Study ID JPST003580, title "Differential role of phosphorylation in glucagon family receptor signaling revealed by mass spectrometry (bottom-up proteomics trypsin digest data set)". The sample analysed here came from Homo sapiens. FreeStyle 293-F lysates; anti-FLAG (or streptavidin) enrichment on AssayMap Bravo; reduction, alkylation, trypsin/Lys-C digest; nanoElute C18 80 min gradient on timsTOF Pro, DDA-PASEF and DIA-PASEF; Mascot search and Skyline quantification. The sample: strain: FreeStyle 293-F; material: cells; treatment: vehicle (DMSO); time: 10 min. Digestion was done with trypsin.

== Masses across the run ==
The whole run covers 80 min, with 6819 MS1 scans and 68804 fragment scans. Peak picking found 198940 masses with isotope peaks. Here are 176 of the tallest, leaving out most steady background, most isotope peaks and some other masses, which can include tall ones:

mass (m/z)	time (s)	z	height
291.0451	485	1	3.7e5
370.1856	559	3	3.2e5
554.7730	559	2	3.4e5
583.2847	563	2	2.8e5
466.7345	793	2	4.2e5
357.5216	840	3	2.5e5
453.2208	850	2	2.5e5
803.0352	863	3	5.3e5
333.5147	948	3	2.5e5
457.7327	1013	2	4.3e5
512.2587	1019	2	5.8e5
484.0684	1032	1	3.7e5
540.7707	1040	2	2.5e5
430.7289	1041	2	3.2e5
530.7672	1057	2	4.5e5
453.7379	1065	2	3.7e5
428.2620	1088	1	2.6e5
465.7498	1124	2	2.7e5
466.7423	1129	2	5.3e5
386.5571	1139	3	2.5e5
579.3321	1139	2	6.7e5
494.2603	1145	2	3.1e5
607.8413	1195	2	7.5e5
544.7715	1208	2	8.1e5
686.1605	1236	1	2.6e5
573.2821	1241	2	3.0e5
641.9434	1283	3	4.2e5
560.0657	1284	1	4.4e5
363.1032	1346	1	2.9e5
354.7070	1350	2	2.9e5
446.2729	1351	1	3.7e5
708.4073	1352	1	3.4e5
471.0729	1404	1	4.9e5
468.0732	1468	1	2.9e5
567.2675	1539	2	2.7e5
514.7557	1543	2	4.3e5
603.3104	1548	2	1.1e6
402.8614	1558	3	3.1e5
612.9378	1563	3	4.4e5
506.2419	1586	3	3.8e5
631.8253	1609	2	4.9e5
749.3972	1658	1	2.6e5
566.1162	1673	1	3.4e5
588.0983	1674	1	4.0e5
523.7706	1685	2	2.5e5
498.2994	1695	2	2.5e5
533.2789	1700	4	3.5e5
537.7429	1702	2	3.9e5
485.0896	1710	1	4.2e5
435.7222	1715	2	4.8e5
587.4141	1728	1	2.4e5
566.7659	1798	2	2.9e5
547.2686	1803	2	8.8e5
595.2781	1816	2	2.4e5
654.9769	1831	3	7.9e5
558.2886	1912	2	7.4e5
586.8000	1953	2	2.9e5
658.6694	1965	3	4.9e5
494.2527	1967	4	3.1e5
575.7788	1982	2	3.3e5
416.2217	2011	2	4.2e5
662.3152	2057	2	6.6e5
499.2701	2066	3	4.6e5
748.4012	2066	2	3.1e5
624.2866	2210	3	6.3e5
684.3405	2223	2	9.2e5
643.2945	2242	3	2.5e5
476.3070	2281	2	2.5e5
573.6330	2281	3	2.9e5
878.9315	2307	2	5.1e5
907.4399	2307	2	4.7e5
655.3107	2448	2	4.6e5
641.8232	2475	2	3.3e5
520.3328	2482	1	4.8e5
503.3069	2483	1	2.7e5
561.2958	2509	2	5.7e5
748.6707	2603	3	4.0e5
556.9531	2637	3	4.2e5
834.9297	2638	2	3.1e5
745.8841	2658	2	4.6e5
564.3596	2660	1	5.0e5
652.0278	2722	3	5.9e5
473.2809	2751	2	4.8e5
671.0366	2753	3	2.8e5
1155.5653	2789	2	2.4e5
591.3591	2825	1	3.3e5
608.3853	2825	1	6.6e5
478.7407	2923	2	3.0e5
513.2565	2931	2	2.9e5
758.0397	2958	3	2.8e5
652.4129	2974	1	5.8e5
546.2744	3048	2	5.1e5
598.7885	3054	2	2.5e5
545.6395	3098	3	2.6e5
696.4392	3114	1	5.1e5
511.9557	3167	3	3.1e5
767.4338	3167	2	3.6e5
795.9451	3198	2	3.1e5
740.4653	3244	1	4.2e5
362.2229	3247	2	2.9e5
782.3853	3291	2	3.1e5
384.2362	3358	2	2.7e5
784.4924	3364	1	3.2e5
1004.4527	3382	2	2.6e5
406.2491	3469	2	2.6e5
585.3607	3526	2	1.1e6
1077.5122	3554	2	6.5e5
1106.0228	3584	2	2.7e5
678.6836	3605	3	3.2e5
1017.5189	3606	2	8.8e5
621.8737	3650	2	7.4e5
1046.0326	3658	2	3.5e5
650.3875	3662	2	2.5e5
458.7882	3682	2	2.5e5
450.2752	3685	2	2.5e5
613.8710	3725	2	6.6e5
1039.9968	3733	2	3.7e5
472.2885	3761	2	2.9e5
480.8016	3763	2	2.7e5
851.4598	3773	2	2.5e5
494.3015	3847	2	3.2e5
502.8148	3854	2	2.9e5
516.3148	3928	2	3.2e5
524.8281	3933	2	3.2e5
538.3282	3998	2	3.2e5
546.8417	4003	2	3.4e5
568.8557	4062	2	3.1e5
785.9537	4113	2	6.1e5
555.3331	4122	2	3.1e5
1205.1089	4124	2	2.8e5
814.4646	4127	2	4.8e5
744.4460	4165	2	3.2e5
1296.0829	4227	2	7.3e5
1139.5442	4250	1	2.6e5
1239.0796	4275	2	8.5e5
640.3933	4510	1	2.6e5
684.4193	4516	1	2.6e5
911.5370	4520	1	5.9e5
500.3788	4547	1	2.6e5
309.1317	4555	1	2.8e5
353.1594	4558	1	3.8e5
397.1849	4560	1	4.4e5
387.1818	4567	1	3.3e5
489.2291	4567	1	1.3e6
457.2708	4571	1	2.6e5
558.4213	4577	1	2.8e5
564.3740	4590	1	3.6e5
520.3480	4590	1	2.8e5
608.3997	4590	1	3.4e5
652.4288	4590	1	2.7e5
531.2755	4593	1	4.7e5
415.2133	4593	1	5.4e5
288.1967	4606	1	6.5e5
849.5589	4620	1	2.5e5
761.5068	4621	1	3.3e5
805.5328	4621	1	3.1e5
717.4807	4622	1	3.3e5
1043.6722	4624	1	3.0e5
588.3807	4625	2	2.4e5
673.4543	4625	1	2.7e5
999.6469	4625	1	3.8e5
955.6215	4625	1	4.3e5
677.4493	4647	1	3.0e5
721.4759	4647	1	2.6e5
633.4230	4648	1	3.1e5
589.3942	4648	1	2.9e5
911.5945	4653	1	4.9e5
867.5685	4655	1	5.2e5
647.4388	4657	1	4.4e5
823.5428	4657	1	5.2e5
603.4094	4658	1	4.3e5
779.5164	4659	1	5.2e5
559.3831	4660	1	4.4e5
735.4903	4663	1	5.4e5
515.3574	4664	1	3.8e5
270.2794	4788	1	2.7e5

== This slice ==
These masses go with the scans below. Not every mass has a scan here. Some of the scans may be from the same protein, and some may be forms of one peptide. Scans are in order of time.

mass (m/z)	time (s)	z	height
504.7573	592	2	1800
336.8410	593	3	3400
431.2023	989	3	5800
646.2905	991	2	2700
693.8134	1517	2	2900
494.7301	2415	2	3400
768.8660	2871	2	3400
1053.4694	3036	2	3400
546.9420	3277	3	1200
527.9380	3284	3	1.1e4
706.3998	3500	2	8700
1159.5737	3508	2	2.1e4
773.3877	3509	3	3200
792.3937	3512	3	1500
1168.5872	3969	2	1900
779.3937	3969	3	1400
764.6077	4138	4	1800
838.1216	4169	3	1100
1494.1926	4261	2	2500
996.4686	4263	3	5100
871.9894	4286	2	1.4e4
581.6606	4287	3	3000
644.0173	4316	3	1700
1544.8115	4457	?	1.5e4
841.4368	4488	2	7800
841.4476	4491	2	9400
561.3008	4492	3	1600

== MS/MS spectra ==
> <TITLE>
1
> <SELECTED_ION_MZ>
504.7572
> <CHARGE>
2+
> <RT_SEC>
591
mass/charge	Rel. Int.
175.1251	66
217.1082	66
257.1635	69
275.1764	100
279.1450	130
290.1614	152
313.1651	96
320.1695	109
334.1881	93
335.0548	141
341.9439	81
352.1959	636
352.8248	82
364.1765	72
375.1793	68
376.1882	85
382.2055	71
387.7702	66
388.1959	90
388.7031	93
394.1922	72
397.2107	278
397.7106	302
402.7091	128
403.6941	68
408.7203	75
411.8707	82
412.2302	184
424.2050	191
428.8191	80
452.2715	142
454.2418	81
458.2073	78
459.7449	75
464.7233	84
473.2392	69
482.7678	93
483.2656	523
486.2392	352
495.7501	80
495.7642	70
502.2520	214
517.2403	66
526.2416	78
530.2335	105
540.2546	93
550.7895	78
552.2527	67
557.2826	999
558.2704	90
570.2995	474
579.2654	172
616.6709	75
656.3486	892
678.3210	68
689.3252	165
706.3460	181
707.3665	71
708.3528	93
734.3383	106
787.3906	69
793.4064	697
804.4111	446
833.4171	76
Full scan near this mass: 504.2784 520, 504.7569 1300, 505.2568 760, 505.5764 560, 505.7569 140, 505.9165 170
Peak annotations:
412.2302,y3
483.2656,y4
570.2995,y5
804.4111,y7
402.7091,y7++
526.2416,b4
734.3383,b6
787.3906,y7-NH3
394.1922,y7-NH3++
579.2654,b5-H2O
706.3460,a6
495.7501,precursor-H2O++
Putative peptide: [Carbamidomethyl]-FPHSAHQK - probable, 85%

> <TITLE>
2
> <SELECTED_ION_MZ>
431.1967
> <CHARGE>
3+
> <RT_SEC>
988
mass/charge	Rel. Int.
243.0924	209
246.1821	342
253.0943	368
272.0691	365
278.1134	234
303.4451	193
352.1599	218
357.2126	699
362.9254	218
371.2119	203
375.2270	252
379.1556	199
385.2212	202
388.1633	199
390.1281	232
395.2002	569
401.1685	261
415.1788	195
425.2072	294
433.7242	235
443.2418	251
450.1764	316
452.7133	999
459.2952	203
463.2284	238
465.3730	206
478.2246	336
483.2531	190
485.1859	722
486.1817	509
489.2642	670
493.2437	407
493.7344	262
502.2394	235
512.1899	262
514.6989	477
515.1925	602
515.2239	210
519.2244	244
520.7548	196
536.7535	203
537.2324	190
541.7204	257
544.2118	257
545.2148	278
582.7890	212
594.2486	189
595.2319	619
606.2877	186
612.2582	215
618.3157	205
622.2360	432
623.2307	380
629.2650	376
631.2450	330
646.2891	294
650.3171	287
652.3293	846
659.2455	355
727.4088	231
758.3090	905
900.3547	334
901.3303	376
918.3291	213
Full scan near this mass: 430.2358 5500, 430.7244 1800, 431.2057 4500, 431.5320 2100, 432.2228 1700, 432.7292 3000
Peak annotations:
246.1821,y2
375.2270,y3
489.2642,y4
652.3293,y5
395.2002,y6++
452.7133,y7++
502.2394,y8++
388.1633,b3
357.2126,y3-H2O
493.2437,y8-H2O++
493.7344,y8-NH3++
272.0691,b2-NH3
485.1859,b4-H2O
622.2360,b5-H2O
623.2307,b5-NH3
450.1764,b7-H2O++
514.6989,b8-H2O++
515.1925,b8-NH3++
646.2891,precursor++
253.0943,int(DH)
278.1134,int(YN)
352.1599,int(VDH)
512.1899,int(C[Carbamidomethyl]VDH)
515.2239,int(VDHY)
544.2118,int(HYNE)
Putative peptide: QC[Carbamidomethyl]VDHYNEVK - confident, 99%

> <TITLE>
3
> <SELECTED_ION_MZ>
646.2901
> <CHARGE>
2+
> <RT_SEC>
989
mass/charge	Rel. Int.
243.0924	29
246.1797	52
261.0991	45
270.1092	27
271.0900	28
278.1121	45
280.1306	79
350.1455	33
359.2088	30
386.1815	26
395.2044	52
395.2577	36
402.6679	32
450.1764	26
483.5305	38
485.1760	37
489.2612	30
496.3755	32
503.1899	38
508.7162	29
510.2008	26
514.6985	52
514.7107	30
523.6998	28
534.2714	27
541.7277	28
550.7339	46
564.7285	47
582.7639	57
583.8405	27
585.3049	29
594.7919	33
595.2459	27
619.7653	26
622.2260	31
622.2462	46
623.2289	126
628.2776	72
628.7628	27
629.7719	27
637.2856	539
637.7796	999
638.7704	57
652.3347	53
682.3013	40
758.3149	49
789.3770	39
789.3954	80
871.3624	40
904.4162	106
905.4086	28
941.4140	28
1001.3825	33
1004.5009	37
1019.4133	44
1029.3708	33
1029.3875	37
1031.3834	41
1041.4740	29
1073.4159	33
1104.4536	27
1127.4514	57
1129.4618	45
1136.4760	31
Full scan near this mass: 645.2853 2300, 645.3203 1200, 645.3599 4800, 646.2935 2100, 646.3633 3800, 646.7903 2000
The same neutral mass as scan 2, at another charge and at about the same time. The peaks in common include scan 2's y2, y4, y5 and y6++.
Peak annotations:
246.1797,y2
489.2612,y4
652.3347,y5
789.3954,y6
395.2044,y6++
904.4162,y7
503.1899,b4
523.6998,b8++
271.0900,b2-H2O
485.1760,b4-H2O
622.2462,b5-H2O
623.2289,b5-NH3
450.1764,b7-H2O++
1029.3708,b8-NH3
514.6985,b8-H2O++
1127.4514,b9-H2O
564.7285,b9-NH3++
261.0991,a2
637.2856,precursor-H2O++
637.7796,precursor-NH3++
278.1121,int(YN)
Putative peptide: QC[Carbamidomethyl]VDHYNEVK - confident, 99%

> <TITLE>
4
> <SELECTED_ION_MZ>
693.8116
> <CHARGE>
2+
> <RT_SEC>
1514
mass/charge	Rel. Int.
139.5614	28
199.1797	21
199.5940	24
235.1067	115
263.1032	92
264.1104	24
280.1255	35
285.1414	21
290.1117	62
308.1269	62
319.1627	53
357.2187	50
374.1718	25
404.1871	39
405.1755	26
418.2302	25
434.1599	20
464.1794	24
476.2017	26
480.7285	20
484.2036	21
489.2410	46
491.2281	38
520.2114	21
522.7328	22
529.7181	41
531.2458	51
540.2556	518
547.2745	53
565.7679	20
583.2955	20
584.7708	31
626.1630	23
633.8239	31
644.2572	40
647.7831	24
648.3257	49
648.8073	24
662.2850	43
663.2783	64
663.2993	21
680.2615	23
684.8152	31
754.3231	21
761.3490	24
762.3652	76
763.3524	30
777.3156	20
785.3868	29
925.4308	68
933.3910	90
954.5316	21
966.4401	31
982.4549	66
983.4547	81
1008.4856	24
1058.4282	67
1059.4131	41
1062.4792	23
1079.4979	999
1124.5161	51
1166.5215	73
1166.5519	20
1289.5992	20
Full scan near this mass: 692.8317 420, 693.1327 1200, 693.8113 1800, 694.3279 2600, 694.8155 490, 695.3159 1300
Peak annotations:
319.1627,y3
418.2302,y4
547.2745,y5
648.3257,y6
762.3652,y7
925.4308,y8
982.4549,y9
1079.4979,y10
540.2556,y10++
1166.5215,y11
308.1269,b2
405.1755,b3
1062.4792,y10-NH3
531.2458,y10-H2O++
290.1117,b2-H2O
280.1255,a2
684.8152,precursor-H2O++
662.2850,int(PGYNTE)
983.4547,y9 13C
Putative peptide: [Carbamidomethyl]-YSPGYNTEVGDK - probable, 85%

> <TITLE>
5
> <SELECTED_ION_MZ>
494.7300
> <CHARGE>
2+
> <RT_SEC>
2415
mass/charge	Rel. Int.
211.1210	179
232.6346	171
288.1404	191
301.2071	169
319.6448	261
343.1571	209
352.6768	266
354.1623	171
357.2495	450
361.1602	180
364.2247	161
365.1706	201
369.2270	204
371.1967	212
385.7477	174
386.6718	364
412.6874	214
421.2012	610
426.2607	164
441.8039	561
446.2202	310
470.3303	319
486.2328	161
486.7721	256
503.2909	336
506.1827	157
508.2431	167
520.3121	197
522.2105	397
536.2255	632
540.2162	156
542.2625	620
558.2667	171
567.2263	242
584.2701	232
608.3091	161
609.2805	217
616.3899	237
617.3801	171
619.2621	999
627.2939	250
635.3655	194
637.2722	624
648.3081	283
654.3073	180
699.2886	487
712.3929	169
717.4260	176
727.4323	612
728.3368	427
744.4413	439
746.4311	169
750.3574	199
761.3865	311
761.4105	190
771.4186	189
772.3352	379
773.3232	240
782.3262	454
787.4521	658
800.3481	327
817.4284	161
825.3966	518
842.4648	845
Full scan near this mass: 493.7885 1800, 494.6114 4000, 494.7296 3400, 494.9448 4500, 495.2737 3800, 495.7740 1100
Peak annotations:
542.2625,y5
728.3368,y6
825.3966,y7
584.2701,b4
699.2886,b5
800.3481,b6
782.3262,b6-H2O
Putative peptide: YPWHDTLG - confident, 99%

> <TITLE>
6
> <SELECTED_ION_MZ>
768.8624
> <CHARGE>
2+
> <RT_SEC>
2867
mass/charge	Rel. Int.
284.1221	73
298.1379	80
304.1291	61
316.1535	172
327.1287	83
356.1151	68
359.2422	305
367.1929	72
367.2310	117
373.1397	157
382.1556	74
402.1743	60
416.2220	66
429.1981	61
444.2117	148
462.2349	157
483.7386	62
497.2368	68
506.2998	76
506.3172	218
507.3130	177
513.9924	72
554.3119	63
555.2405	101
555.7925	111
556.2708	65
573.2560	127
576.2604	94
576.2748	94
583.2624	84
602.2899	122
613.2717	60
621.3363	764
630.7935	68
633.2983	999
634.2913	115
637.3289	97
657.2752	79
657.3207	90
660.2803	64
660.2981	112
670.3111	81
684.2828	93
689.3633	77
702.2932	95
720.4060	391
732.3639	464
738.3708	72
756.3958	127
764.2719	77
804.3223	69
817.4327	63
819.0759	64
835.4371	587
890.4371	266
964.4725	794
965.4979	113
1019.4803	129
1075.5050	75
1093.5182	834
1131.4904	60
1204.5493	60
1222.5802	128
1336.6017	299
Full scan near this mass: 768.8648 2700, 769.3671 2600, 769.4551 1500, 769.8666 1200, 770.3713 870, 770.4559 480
Peak annotations:
359.2422,y3
506.3172,y4
621.3363,y5
720.4060,y6
835.4371,y7
964.4725,y8
1093.5182,y9
1336.6017,y11
316.1535,b3
444.2117,b4
573.2560,b5
702.2932,b6
817.4327,y7-H2O
1075.5050,y9-H2O
1204.5493,y10-NH3
602.2899,y10-H2O++
660.2981,y11-NH3++
298.1379,b3-H2O
555.2405,b5-H2O
684.2828,b6-H2O
373.1397,int(DQE)
Putative peptide: SIDQEEDVDFLAR - confident, 99%

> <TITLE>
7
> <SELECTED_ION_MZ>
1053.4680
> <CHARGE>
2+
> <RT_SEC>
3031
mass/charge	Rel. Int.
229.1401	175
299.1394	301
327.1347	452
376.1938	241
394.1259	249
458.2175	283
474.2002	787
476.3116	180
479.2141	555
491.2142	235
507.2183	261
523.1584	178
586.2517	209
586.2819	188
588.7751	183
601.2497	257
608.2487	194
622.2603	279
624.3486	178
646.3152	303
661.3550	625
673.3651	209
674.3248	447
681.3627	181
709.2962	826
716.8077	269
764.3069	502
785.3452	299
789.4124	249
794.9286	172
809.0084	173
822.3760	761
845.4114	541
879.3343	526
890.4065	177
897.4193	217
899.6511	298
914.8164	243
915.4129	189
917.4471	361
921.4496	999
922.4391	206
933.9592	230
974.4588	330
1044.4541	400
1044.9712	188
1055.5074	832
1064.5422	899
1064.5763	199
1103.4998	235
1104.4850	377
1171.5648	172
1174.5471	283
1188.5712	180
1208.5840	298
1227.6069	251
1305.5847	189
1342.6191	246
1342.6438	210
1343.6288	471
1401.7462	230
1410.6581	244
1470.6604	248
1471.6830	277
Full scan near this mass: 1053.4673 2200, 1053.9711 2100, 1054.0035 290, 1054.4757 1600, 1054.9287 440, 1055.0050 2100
Peak annotations:
673.3651,y5
845.4114,y7
974.4588,y8
1103.4998,y9
1174.5471,y10
716.8077,y12++
890.4065,y15++
327.1347,b2
474.2002,b3
674.3248,b5
479.2141,y8-NH3++
785.3452,b6-H2O
299.1394,a2
1044.4541,precursor-H2O++
1044.9712,precursor-NH3++
Putative peptide: YYFLSEEAEEGDELQQR - confident, 99%

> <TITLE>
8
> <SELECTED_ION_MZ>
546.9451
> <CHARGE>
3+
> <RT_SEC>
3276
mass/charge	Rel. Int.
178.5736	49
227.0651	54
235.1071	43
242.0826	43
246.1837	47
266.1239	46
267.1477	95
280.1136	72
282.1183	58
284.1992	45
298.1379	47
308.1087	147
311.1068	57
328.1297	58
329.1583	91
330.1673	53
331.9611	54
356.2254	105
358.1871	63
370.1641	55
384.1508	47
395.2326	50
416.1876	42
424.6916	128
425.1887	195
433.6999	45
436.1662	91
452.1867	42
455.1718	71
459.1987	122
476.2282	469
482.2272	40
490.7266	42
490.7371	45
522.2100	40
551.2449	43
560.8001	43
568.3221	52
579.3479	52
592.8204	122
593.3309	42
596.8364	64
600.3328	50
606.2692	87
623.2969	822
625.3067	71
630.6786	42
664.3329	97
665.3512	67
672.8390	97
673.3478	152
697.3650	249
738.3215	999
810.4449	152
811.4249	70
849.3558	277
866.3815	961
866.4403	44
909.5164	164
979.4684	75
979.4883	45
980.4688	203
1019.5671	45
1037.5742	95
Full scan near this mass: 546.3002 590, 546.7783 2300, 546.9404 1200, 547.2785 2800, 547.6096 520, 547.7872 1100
Peak annotations:
246.1837,y2
568.3221,y4
697.3650,y5
810.4449,y6
909.5164,y7
1037.5742,y8
592.8204,y9++
672.8390,y10++
455.1718,b3
1019.5671,y8-H2O
664.3329,y10-NH3++
267.1477,a2
Putative peptide: FFC[Carbamidomethyl]FQVLEH[Carbamidomethyl]QVK - likely, 70%

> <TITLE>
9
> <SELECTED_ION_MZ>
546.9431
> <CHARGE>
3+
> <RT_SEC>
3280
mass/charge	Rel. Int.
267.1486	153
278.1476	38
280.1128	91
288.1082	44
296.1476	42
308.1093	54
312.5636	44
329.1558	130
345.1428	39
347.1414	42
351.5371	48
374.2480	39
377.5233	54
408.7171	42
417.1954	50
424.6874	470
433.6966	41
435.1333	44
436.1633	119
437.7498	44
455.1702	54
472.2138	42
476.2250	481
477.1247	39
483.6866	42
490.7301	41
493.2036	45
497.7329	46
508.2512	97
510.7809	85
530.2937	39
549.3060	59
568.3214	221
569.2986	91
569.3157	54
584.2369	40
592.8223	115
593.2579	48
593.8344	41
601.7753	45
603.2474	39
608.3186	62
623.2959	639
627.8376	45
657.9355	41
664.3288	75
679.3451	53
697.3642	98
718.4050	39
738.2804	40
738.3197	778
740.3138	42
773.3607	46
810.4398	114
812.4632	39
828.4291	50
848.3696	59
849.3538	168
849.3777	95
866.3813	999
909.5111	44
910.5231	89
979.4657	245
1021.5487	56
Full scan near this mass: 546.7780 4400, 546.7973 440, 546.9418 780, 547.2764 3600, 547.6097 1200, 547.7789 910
Peak annotations:
568.3214,y4
697.3642,y5
810.4398,y6
909.5111,y7
592.8223,y9++
455.1702,b3
679.3451,y5-H2O
510.7809,y8-NH3++
664.3288,y10-NH3++
584.2369,b4-H2O
267.1486,a2
Putative peptide: FFC[Carbamidomethyl]FQVLEH[Carbamidomethyl]QVK - possible, 40%

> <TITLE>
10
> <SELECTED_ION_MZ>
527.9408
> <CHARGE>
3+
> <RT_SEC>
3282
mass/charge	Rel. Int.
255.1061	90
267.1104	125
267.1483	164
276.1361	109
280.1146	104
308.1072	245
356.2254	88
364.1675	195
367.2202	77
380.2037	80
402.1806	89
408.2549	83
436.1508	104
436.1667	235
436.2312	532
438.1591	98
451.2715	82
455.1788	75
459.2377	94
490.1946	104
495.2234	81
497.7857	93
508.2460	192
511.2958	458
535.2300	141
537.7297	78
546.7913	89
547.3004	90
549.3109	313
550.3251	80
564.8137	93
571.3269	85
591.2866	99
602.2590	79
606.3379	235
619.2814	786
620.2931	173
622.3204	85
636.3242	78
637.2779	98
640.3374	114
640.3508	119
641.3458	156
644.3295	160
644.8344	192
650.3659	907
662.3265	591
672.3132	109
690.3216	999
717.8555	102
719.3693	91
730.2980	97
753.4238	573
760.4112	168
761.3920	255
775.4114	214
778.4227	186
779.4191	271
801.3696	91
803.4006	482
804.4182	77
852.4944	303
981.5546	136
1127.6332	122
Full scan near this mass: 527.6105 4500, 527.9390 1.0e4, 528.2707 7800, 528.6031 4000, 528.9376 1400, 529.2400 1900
Peak annotations:
511.2958,y4
640.3374,y5
753.4238,y6
852.4944,y7
1127.6332,y9
644.3295,y10++
717.8555,y11++
455.1788,b3
730.2980,b5
356.2254,y3-H2O
622.3204,y5-H2O
267.1483,a2
644.8344,y10++ 13C
Putative peptide: FFC[Carbamidomethyl]FQVLEHQVK - probable, 90%

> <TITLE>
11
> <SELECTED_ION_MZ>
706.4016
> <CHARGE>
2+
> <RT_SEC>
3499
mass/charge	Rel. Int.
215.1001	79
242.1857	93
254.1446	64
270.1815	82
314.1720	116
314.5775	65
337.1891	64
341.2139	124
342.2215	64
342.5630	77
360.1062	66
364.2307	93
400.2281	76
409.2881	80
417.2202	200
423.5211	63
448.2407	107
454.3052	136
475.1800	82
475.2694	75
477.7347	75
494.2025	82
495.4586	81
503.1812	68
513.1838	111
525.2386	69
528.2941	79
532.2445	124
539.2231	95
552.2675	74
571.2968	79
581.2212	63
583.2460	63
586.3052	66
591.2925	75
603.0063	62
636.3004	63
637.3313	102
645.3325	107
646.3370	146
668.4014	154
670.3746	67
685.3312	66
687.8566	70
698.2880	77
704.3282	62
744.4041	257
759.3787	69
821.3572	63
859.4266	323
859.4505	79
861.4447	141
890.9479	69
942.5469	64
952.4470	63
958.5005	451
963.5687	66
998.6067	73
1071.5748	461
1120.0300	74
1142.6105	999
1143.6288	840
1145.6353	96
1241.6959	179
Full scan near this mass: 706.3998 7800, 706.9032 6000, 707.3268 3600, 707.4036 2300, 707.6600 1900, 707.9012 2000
Peak annotations:
417.2202,y3
532.2445,y4
645.3325,y5
744.4041,y6
859.4266,y7
958.5005,y8
1071.5748,y9
1142.6105,y10
1241.6959,y11
270.1815,b2
341.2139,b3
454.3052,b4
668.4014,b6
242.1857,a2
314.1720,int(VDV)
Putative peptide: [Carbamidomethyl]-LVAIVDVIDQNR - probable, 85%

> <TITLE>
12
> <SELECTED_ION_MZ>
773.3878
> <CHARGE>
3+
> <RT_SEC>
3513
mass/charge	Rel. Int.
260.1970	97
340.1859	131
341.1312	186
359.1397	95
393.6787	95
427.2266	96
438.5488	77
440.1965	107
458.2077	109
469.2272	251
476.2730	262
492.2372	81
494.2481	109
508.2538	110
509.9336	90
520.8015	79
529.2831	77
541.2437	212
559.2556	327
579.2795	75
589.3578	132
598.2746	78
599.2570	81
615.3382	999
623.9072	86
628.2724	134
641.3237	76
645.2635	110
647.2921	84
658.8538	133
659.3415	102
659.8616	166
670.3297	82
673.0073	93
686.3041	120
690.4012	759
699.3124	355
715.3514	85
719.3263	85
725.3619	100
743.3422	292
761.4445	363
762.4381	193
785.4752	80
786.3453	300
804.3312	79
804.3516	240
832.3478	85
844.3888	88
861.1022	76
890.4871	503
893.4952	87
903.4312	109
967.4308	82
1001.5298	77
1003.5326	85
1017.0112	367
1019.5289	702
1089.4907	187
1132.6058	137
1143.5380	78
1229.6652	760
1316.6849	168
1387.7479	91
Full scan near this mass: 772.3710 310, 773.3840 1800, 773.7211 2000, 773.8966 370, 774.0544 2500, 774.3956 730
Peak annotations:
260.1970,y2
476.2730,y4
589.3578,y5
690.4012,y6
761.4445,y7
890.4871,y8
1019.5289,y9
1132.6058,y10
1229.6652,y11
615.3382,y11++
658.8538,y12++
1387.7479,y13
1017.0112,y19++
743.3422,b7
844.3888,b8
1089.4907,b11
715.3514,a7
340.1859,int(PLE)
341.1312,int(PC[Carbamidomethyl]T-H2O)
359.1397,int(PC[Carbamidomethyl]T)
458.2077,int(VPC[Carbamidomethyl]T)
469.2272,int(PLEE)
559.2556,int(PC[Carbamidomethyl]TVT)
Putative peptide: GEVPC[Carbamidomethyl]TVTSASPLEEATLSELK - confident, 99%

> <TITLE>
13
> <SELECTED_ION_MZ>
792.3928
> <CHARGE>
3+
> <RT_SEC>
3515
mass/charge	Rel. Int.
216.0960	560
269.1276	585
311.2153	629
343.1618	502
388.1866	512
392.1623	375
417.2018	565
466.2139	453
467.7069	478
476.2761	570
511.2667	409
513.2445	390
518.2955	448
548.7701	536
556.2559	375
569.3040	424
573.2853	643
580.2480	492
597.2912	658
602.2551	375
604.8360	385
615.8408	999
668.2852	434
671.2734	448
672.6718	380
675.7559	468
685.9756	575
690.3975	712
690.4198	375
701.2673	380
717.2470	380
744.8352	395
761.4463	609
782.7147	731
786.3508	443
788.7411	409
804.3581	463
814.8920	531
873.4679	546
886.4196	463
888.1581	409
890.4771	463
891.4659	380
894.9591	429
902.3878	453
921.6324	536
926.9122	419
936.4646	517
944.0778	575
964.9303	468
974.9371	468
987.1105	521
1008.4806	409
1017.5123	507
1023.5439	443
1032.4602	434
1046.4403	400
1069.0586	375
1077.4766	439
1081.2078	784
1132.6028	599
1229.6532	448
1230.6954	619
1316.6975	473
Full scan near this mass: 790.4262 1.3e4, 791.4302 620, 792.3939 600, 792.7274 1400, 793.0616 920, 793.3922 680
Peak annotations:
476.2761,y4
690.3975,y6
761.4463,y7
890.4771,y8
1132.6028,y10
1229.6532,y11
1316.6975,y12
343.1618,b3
873.4679,y8-NH3
1008.4806,y19-NH3++
216.0960,a2
Putative peptide: [Carbamidomethyl]-GEVPC[Carbamidomethyl]TVTSASPLEEATLSELK - unlikely, 35%

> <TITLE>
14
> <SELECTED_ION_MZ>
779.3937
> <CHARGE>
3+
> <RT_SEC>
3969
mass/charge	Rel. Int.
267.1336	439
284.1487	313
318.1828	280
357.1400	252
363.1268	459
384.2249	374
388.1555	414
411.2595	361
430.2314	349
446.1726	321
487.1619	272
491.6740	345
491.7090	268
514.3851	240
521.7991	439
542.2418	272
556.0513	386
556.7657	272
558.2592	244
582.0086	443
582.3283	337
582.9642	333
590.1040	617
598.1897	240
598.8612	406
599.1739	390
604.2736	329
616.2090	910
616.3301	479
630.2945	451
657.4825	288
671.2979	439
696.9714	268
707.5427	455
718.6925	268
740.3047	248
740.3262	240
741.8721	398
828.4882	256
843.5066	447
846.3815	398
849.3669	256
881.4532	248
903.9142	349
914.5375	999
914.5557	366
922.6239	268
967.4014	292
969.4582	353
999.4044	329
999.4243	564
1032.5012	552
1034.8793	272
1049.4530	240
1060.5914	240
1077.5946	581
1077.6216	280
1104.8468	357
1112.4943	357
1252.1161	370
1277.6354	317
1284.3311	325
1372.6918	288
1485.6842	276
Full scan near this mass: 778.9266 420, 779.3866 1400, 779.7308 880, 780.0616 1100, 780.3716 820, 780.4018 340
Peak annotations:
843.5066,y8
914.5375,y9
1077.5946,y10
384.2249,b3
999.4243,b8
1112.4943,b9
1060.5914,y10-NH3
Putative peptide: [Carbamidomethyl]-VQVPNC[Carbamidomethyl]DEIFYAGTGNLLLR - possible, 40%

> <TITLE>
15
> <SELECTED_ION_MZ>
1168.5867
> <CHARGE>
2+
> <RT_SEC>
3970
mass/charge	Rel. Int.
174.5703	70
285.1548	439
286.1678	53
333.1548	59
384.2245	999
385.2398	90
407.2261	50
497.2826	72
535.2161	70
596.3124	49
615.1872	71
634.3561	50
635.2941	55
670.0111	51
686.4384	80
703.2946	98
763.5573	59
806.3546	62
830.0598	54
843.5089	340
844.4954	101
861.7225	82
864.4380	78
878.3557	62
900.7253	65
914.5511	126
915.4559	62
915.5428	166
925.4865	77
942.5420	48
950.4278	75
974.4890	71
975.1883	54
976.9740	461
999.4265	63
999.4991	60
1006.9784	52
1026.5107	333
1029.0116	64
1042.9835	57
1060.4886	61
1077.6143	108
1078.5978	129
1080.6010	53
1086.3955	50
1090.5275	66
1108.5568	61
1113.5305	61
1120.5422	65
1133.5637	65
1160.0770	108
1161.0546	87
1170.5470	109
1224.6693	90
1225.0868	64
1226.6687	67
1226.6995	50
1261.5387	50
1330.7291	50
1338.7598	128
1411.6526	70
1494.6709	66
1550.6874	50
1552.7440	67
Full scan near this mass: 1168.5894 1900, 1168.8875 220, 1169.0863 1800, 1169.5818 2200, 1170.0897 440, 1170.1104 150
Peak annotations:
843.5089,y8
914.5511,y9
1077.6143,y10
1224.6693,y11
976.9740,y17++
1026.5107,y18++
1090.5275,y19++
285.1548,b2
384.2245,b3
999.4265,b8
1550.6874,b13
1160.0770,precursor-NH3++
Putative peptide: [Carbamidomethyl]-VQVPNC[Carbamidomethyl]DEIFYAGTGNLLLR - possible, 40%

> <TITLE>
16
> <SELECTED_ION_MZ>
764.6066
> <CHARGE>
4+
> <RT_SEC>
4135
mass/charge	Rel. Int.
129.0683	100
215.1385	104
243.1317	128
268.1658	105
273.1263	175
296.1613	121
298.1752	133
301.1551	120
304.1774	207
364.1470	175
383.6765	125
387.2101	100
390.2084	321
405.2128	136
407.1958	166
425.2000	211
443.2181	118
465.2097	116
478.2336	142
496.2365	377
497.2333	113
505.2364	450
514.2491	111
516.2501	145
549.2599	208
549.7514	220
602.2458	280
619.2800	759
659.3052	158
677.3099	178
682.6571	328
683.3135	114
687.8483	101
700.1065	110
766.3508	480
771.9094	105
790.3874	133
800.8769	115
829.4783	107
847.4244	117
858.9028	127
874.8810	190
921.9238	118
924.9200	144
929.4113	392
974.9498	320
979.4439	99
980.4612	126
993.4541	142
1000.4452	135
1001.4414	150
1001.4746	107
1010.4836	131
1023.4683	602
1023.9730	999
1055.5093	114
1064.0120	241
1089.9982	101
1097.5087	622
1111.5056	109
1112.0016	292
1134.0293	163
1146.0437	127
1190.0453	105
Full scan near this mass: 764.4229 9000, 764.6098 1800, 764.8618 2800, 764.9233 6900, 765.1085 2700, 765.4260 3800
Peak annotations: no assignments
Putative peptide: none found

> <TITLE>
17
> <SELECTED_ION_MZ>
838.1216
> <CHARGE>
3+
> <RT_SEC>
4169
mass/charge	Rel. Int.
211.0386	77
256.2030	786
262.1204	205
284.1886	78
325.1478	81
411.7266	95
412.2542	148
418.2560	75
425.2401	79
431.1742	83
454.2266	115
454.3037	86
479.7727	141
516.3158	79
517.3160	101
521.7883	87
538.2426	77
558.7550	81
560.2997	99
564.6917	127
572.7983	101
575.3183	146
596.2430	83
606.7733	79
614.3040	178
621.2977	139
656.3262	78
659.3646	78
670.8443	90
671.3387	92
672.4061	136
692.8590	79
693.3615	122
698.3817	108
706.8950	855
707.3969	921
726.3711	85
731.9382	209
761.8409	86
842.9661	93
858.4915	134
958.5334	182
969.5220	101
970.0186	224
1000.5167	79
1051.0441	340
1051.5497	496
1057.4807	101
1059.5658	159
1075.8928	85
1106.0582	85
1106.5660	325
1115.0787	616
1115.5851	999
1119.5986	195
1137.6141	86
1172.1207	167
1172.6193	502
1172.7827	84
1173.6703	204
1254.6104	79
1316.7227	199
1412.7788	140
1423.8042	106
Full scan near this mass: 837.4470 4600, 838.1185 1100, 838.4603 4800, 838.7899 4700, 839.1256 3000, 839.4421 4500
Peak annotations:
516.3158,y4
672.4061,y6
958.5334,y9
479.7727,y9++
1059.5658,y10
969.5220,y18++
1051.0441,y19++
1115.0787,y20++
412.2542,b3
575.3183,b4
614.3040,b10++
670.8443,b11++
521.7883,y10-NH3++
1106.0582,y20-H2O++
1106.5660,y20-NH3++
256.2030,a2
970.0186,y18++ 13C
1051.5497,y19++ 13C
1115.5851,y20++ 13C
Putative peptide: [Carbamidomethyl]-LLQYSDALEHLLTTGQGVVLER - unlikely, 35%

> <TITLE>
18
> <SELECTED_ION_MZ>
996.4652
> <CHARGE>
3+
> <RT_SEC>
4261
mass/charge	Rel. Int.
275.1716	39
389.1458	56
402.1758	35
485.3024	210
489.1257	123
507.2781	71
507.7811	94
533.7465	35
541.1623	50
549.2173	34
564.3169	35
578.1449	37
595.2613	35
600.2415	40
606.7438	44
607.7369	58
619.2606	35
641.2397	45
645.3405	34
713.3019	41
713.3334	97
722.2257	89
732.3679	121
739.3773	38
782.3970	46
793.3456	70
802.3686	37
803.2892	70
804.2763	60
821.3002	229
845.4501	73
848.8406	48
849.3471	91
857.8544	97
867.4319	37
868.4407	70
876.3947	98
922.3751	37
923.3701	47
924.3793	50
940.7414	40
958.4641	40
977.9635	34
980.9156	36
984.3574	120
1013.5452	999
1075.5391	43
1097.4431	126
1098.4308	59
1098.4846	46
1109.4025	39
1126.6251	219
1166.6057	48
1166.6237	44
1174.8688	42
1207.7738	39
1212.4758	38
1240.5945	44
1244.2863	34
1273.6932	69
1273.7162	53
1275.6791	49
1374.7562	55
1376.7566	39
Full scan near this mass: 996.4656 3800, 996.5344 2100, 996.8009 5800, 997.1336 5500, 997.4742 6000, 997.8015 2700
Peak annotations:
275.1716,y2
485.3024,y4
645.3405,y5
732.3679,y6
845.4501,y7
1013.5452,y9
507.2781,y9++
1126.6251,y10
1273.6932,y11
1374.7562,y12
722.2257,b6
821.3002,b7
984.3574,b8
1097.4431,b9
1212.4758,b10
1075.5391,y18-NH3++
489.1257,b4-NH3
803.2892,b7-H2O
804.2763,b7-NH3
Putative peptide: QC[Carbamidomethyl]GC[Carbamidomethyl]SEVYLDC[Carbamidomethyl]LQTFLPALSC[Carbamidomethyl]PLQK - confident, 99%

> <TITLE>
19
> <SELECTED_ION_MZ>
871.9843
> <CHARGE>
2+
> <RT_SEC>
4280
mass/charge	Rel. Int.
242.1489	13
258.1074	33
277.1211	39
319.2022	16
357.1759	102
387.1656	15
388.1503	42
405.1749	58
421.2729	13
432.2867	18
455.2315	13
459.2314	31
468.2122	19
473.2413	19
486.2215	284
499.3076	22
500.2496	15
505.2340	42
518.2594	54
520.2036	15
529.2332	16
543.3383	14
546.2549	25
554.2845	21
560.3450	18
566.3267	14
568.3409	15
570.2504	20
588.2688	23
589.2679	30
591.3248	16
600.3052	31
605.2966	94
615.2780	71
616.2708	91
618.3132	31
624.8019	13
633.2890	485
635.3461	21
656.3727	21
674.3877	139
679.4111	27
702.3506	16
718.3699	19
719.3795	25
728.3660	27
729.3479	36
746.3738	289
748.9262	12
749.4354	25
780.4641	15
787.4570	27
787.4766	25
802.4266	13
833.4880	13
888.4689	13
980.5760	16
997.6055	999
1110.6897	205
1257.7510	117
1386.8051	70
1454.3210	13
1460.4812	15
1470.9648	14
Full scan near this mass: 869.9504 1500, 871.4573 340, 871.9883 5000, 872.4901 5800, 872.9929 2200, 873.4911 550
Peak annotations:
319.2022,y3
432.2867,y4
560.3450,y5
674.3877,y6
787.4766,y7
997.6055,y9
499.3076,y9++
1110.6897,y10
1257.7510,y11
1386.8051,y12
357.1759,b3
486.2215,b4
633.2890,b5
746.3738,b6
656.3727,y6-H2O
980.5760,y9-NH3
748.9262,y13-H2O++
468.2122,b4-H2O
615.2780,b5-H2O
616.2708,b5-NH3
728.3660,b6-H2O
729.3479,b6-NH3
605.2966,a5
242.1489,int(LQ)
258.1074,int(QE)
277.1211,int(EF)
518.2594,int(LQEF)
Putative peptide: DLQEFIPLINQITAK - confident, 99%

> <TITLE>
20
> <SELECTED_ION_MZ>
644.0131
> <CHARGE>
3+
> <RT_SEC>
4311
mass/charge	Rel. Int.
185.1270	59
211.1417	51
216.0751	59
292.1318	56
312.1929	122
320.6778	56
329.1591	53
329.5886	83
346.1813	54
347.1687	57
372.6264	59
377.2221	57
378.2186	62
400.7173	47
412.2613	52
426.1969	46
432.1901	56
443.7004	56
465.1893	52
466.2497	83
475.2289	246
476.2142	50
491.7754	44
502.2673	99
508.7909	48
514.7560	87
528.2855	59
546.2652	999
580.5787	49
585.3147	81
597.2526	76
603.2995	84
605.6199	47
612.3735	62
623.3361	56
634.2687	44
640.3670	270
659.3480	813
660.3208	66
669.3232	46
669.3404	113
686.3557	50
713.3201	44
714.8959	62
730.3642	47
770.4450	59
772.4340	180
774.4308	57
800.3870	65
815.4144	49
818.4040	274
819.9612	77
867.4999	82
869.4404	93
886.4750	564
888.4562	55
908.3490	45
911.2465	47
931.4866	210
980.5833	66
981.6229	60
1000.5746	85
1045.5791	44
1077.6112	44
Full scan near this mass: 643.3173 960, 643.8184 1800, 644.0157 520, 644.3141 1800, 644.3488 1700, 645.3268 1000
Peak annotations:
346.1813,y3
475.2289,y4
546.2652,y5
659.3480,y6
772.4340,y7
886.4750,y8
714.8959,y13++
819.9612,y15++
292.1318,b2
502.2673,b4
818.4040,b7
931.4866,b8
329.1591,y3-NH3
869.4404,y8-NH3
491.7754,y9-NH3++
686.3557,b6-H2O
800.3870,b7-H2O
185.1270,int(LA)
312.1929,int(PLT)
640.3670,int(PLTTNL)
Putative peptide: [Carbamidomethyl]-FSPLTTNLINLLAENGR - unlikely, 35%

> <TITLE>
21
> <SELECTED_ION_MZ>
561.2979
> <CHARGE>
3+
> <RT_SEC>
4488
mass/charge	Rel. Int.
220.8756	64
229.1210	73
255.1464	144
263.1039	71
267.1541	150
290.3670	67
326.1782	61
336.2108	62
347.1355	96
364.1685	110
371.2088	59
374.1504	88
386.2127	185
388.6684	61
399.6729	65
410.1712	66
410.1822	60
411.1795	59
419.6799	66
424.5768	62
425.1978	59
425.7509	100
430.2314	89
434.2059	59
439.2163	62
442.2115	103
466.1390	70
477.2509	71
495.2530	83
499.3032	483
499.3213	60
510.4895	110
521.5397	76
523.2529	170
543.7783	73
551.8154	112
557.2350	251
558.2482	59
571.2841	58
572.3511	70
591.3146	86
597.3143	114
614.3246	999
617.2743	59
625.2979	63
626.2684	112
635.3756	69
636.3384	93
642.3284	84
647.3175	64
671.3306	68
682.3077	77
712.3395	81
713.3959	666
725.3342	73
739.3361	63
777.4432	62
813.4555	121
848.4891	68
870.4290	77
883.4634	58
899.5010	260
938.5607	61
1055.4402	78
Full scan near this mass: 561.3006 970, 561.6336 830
Peak annotations:
386.2127,y3
499.3032,y4
614.3246,y5
713.3959,y6
899.5010,y8
442.2115,b3
557.2350,b4
870.4290,b7
255.1464,y2-NH3
267.1541,a2
263.1039,int(FD)
410.1712,int(FFD)
523.2529,int(FFDI)
Putative peptide: FFFDILSVVDLNPR - probable, 90%

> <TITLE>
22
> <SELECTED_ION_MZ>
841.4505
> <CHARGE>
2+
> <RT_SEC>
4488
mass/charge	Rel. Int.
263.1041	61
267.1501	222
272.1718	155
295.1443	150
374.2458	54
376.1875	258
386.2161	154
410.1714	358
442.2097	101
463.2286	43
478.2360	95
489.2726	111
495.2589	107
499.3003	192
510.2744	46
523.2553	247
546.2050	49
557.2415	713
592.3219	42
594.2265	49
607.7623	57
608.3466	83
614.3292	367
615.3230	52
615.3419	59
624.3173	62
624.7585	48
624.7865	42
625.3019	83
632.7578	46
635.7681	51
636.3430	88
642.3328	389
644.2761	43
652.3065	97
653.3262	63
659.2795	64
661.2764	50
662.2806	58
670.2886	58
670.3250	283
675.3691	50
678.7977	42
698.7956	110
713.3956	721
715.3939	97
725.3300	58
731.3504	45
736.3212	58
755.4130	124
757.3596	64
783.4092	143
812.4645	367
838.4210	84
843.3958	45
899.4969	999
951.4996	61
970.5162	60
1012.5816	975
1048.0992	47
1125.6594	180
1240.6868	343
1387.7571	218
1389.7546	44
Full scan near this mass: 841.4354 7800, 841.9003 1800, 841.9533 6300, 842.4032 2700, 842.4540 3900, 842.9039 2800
The same neutral mass as scan 21, in a different charge state and at about the same time. The peaks in common include scan 21's b3, b4, y3, y4, y5, y6 and y8.
Peak annotations:
272.1718,y2
386.2161,y3
499.3003,y4
614.3292,y5
713.3956,y6
812.4645,y7
899.4969,y8
1012.5816,y9
1125.6594,y10
1240.6868,y11
1387.7571,y12
295.1443,b2
442.2097,b3
557.2415,b4
670.3250,b5
783.4092,b6
951.4996,b8-H2O
267.1501,a2
642.3328,a5
755.4130,a6
263.1041,int(FD)
376.1875,int(FDI)
410.1714,int(FFD)
489.2726,int(FDIL)
523.2553,int(FFDI)
Putative peptide: FFFDILSVVDLNPR - confident, 99%

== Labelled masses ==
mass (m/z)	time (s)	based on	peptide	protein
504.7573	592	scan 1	[Carbamidomethyl]-FPHSAHQK	RPL14
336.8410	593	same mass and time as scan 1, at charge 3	[Carbamidomethyl]-FPHSAHQK	RPL14
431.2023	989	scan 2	QC[Carbamidomethyl]VDHYNEVK	NDUFA10
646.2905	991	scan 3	QC[Carbamidomethyl]VDHYNEVK	NDUFA10
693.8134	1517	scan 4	[Carbamidomethyl]-YSPGYNTEVGDK	NDUFA10
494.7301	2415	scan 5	YPWHDTLG	OXA1L
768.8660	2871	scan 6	SIDQEEDVDFLAR	XPOT
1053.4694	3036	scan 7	YYFLSEEAEEGDELQQR	HOOK2
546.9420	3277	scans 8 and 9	FFC[Carbamidomethyl]FQVLEH[Carbamidomethyl]QVK (uncertain)	XPOT, if the peptide is right
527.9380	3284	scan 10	FFC[Carbamidomethyl]FQVLEHQVK	XPOT
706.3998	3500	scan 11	[Carbamidomethyl]-LVAIVDVIDQNR	RPL14
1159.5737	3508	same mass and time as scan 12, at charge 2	GEVPC[Carbamidomethyl]TVTSASPLEEATLSELK	ATP5PO
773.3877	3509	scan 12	GEVPC[Carbamidomethyl]TVTSASPLEEATLSELK	ATP5PO
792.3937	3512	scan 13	[Carbamidomethyl]-GEVPC[Carbamidomethyl]TVTSASPLEEATLSELK (only a guess)	ATP5PO, if the peptide is right
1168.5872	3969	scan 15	[Carbamidomethyl]-VQVPNC[Carbamidomethyl]DEIFYAGTGNLLLR (only a guess)	COPA, if the peptide is right
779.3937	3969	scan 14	[Carbamidomethyl]-VQVPNC[Carbamidomethyl]DEIFYAGTGNLLLR (only a guess)	COPA, if the peptide is right
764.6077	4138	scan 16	unlabelled	-
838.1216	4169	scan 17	[Carbamidomethyl]-LLQYSDALEHLLTTGQGVVLER (only a guess)	NDUFA10, if the peptide is right
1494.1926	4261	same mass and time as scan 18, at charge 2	QC[Carbamidomethyl]GC[Carbamidomethyl]SEVYLDC[Carbamidomethyl]LQTFLPALSC[Carbamidomethyl]PLQK	XPOT
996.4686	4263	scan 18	QC[Carbamidomethyl]GC[Carbamidomethyl]SEVYLDC[Carbamidomethyl]LQTFLPALSC[Carbamidomethyl]PLQK	XPOT
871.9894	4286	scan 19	DLQEFIPLINQITAK	XPOT
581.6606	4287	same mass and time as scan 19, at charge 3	DLQEFIPLINQITAK	XPOT
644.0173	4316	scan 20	[Carbamidomethyl]-FSPLTTNLINLLAENGR (only a guess)	ATP5PO, if the peptide is right
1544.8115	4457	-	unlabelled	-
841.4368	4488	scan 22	FFFDILSVVDLNPR	XPOT
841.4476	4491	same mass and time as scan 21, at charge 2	FFFDILSVVDLNPR	XPOT
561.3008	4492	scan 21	FFFDILSVVDLNPR	XPOT

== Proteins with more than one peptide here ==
- Scans 1 and 11: 2 peptides of Large ribosomal subunit protein eL14 (RPL14, P50914). These scans cover residues 24-35 and 64-71 of its 215 residues.
- Scans 2, 3 and 4: 2 peptides of NADH dehydrogenase [ubiquinone] 1 alpha subcomplex subunit 10, mitochondrial (NDUFA10, O95299). These scans cover residues 182-191 and 339-350 of its 355 residues. Scan 17 may belong here too.
- Scans 6, 10, 18, 19, 21 and 22: 5 peptides of Exportin-T (XPOT, O43592). These scans cover residues 54-65, 124-137, 278-290, 673-697 and 738-752 of its 962 residues. Scans 8 and 9 may belong here too.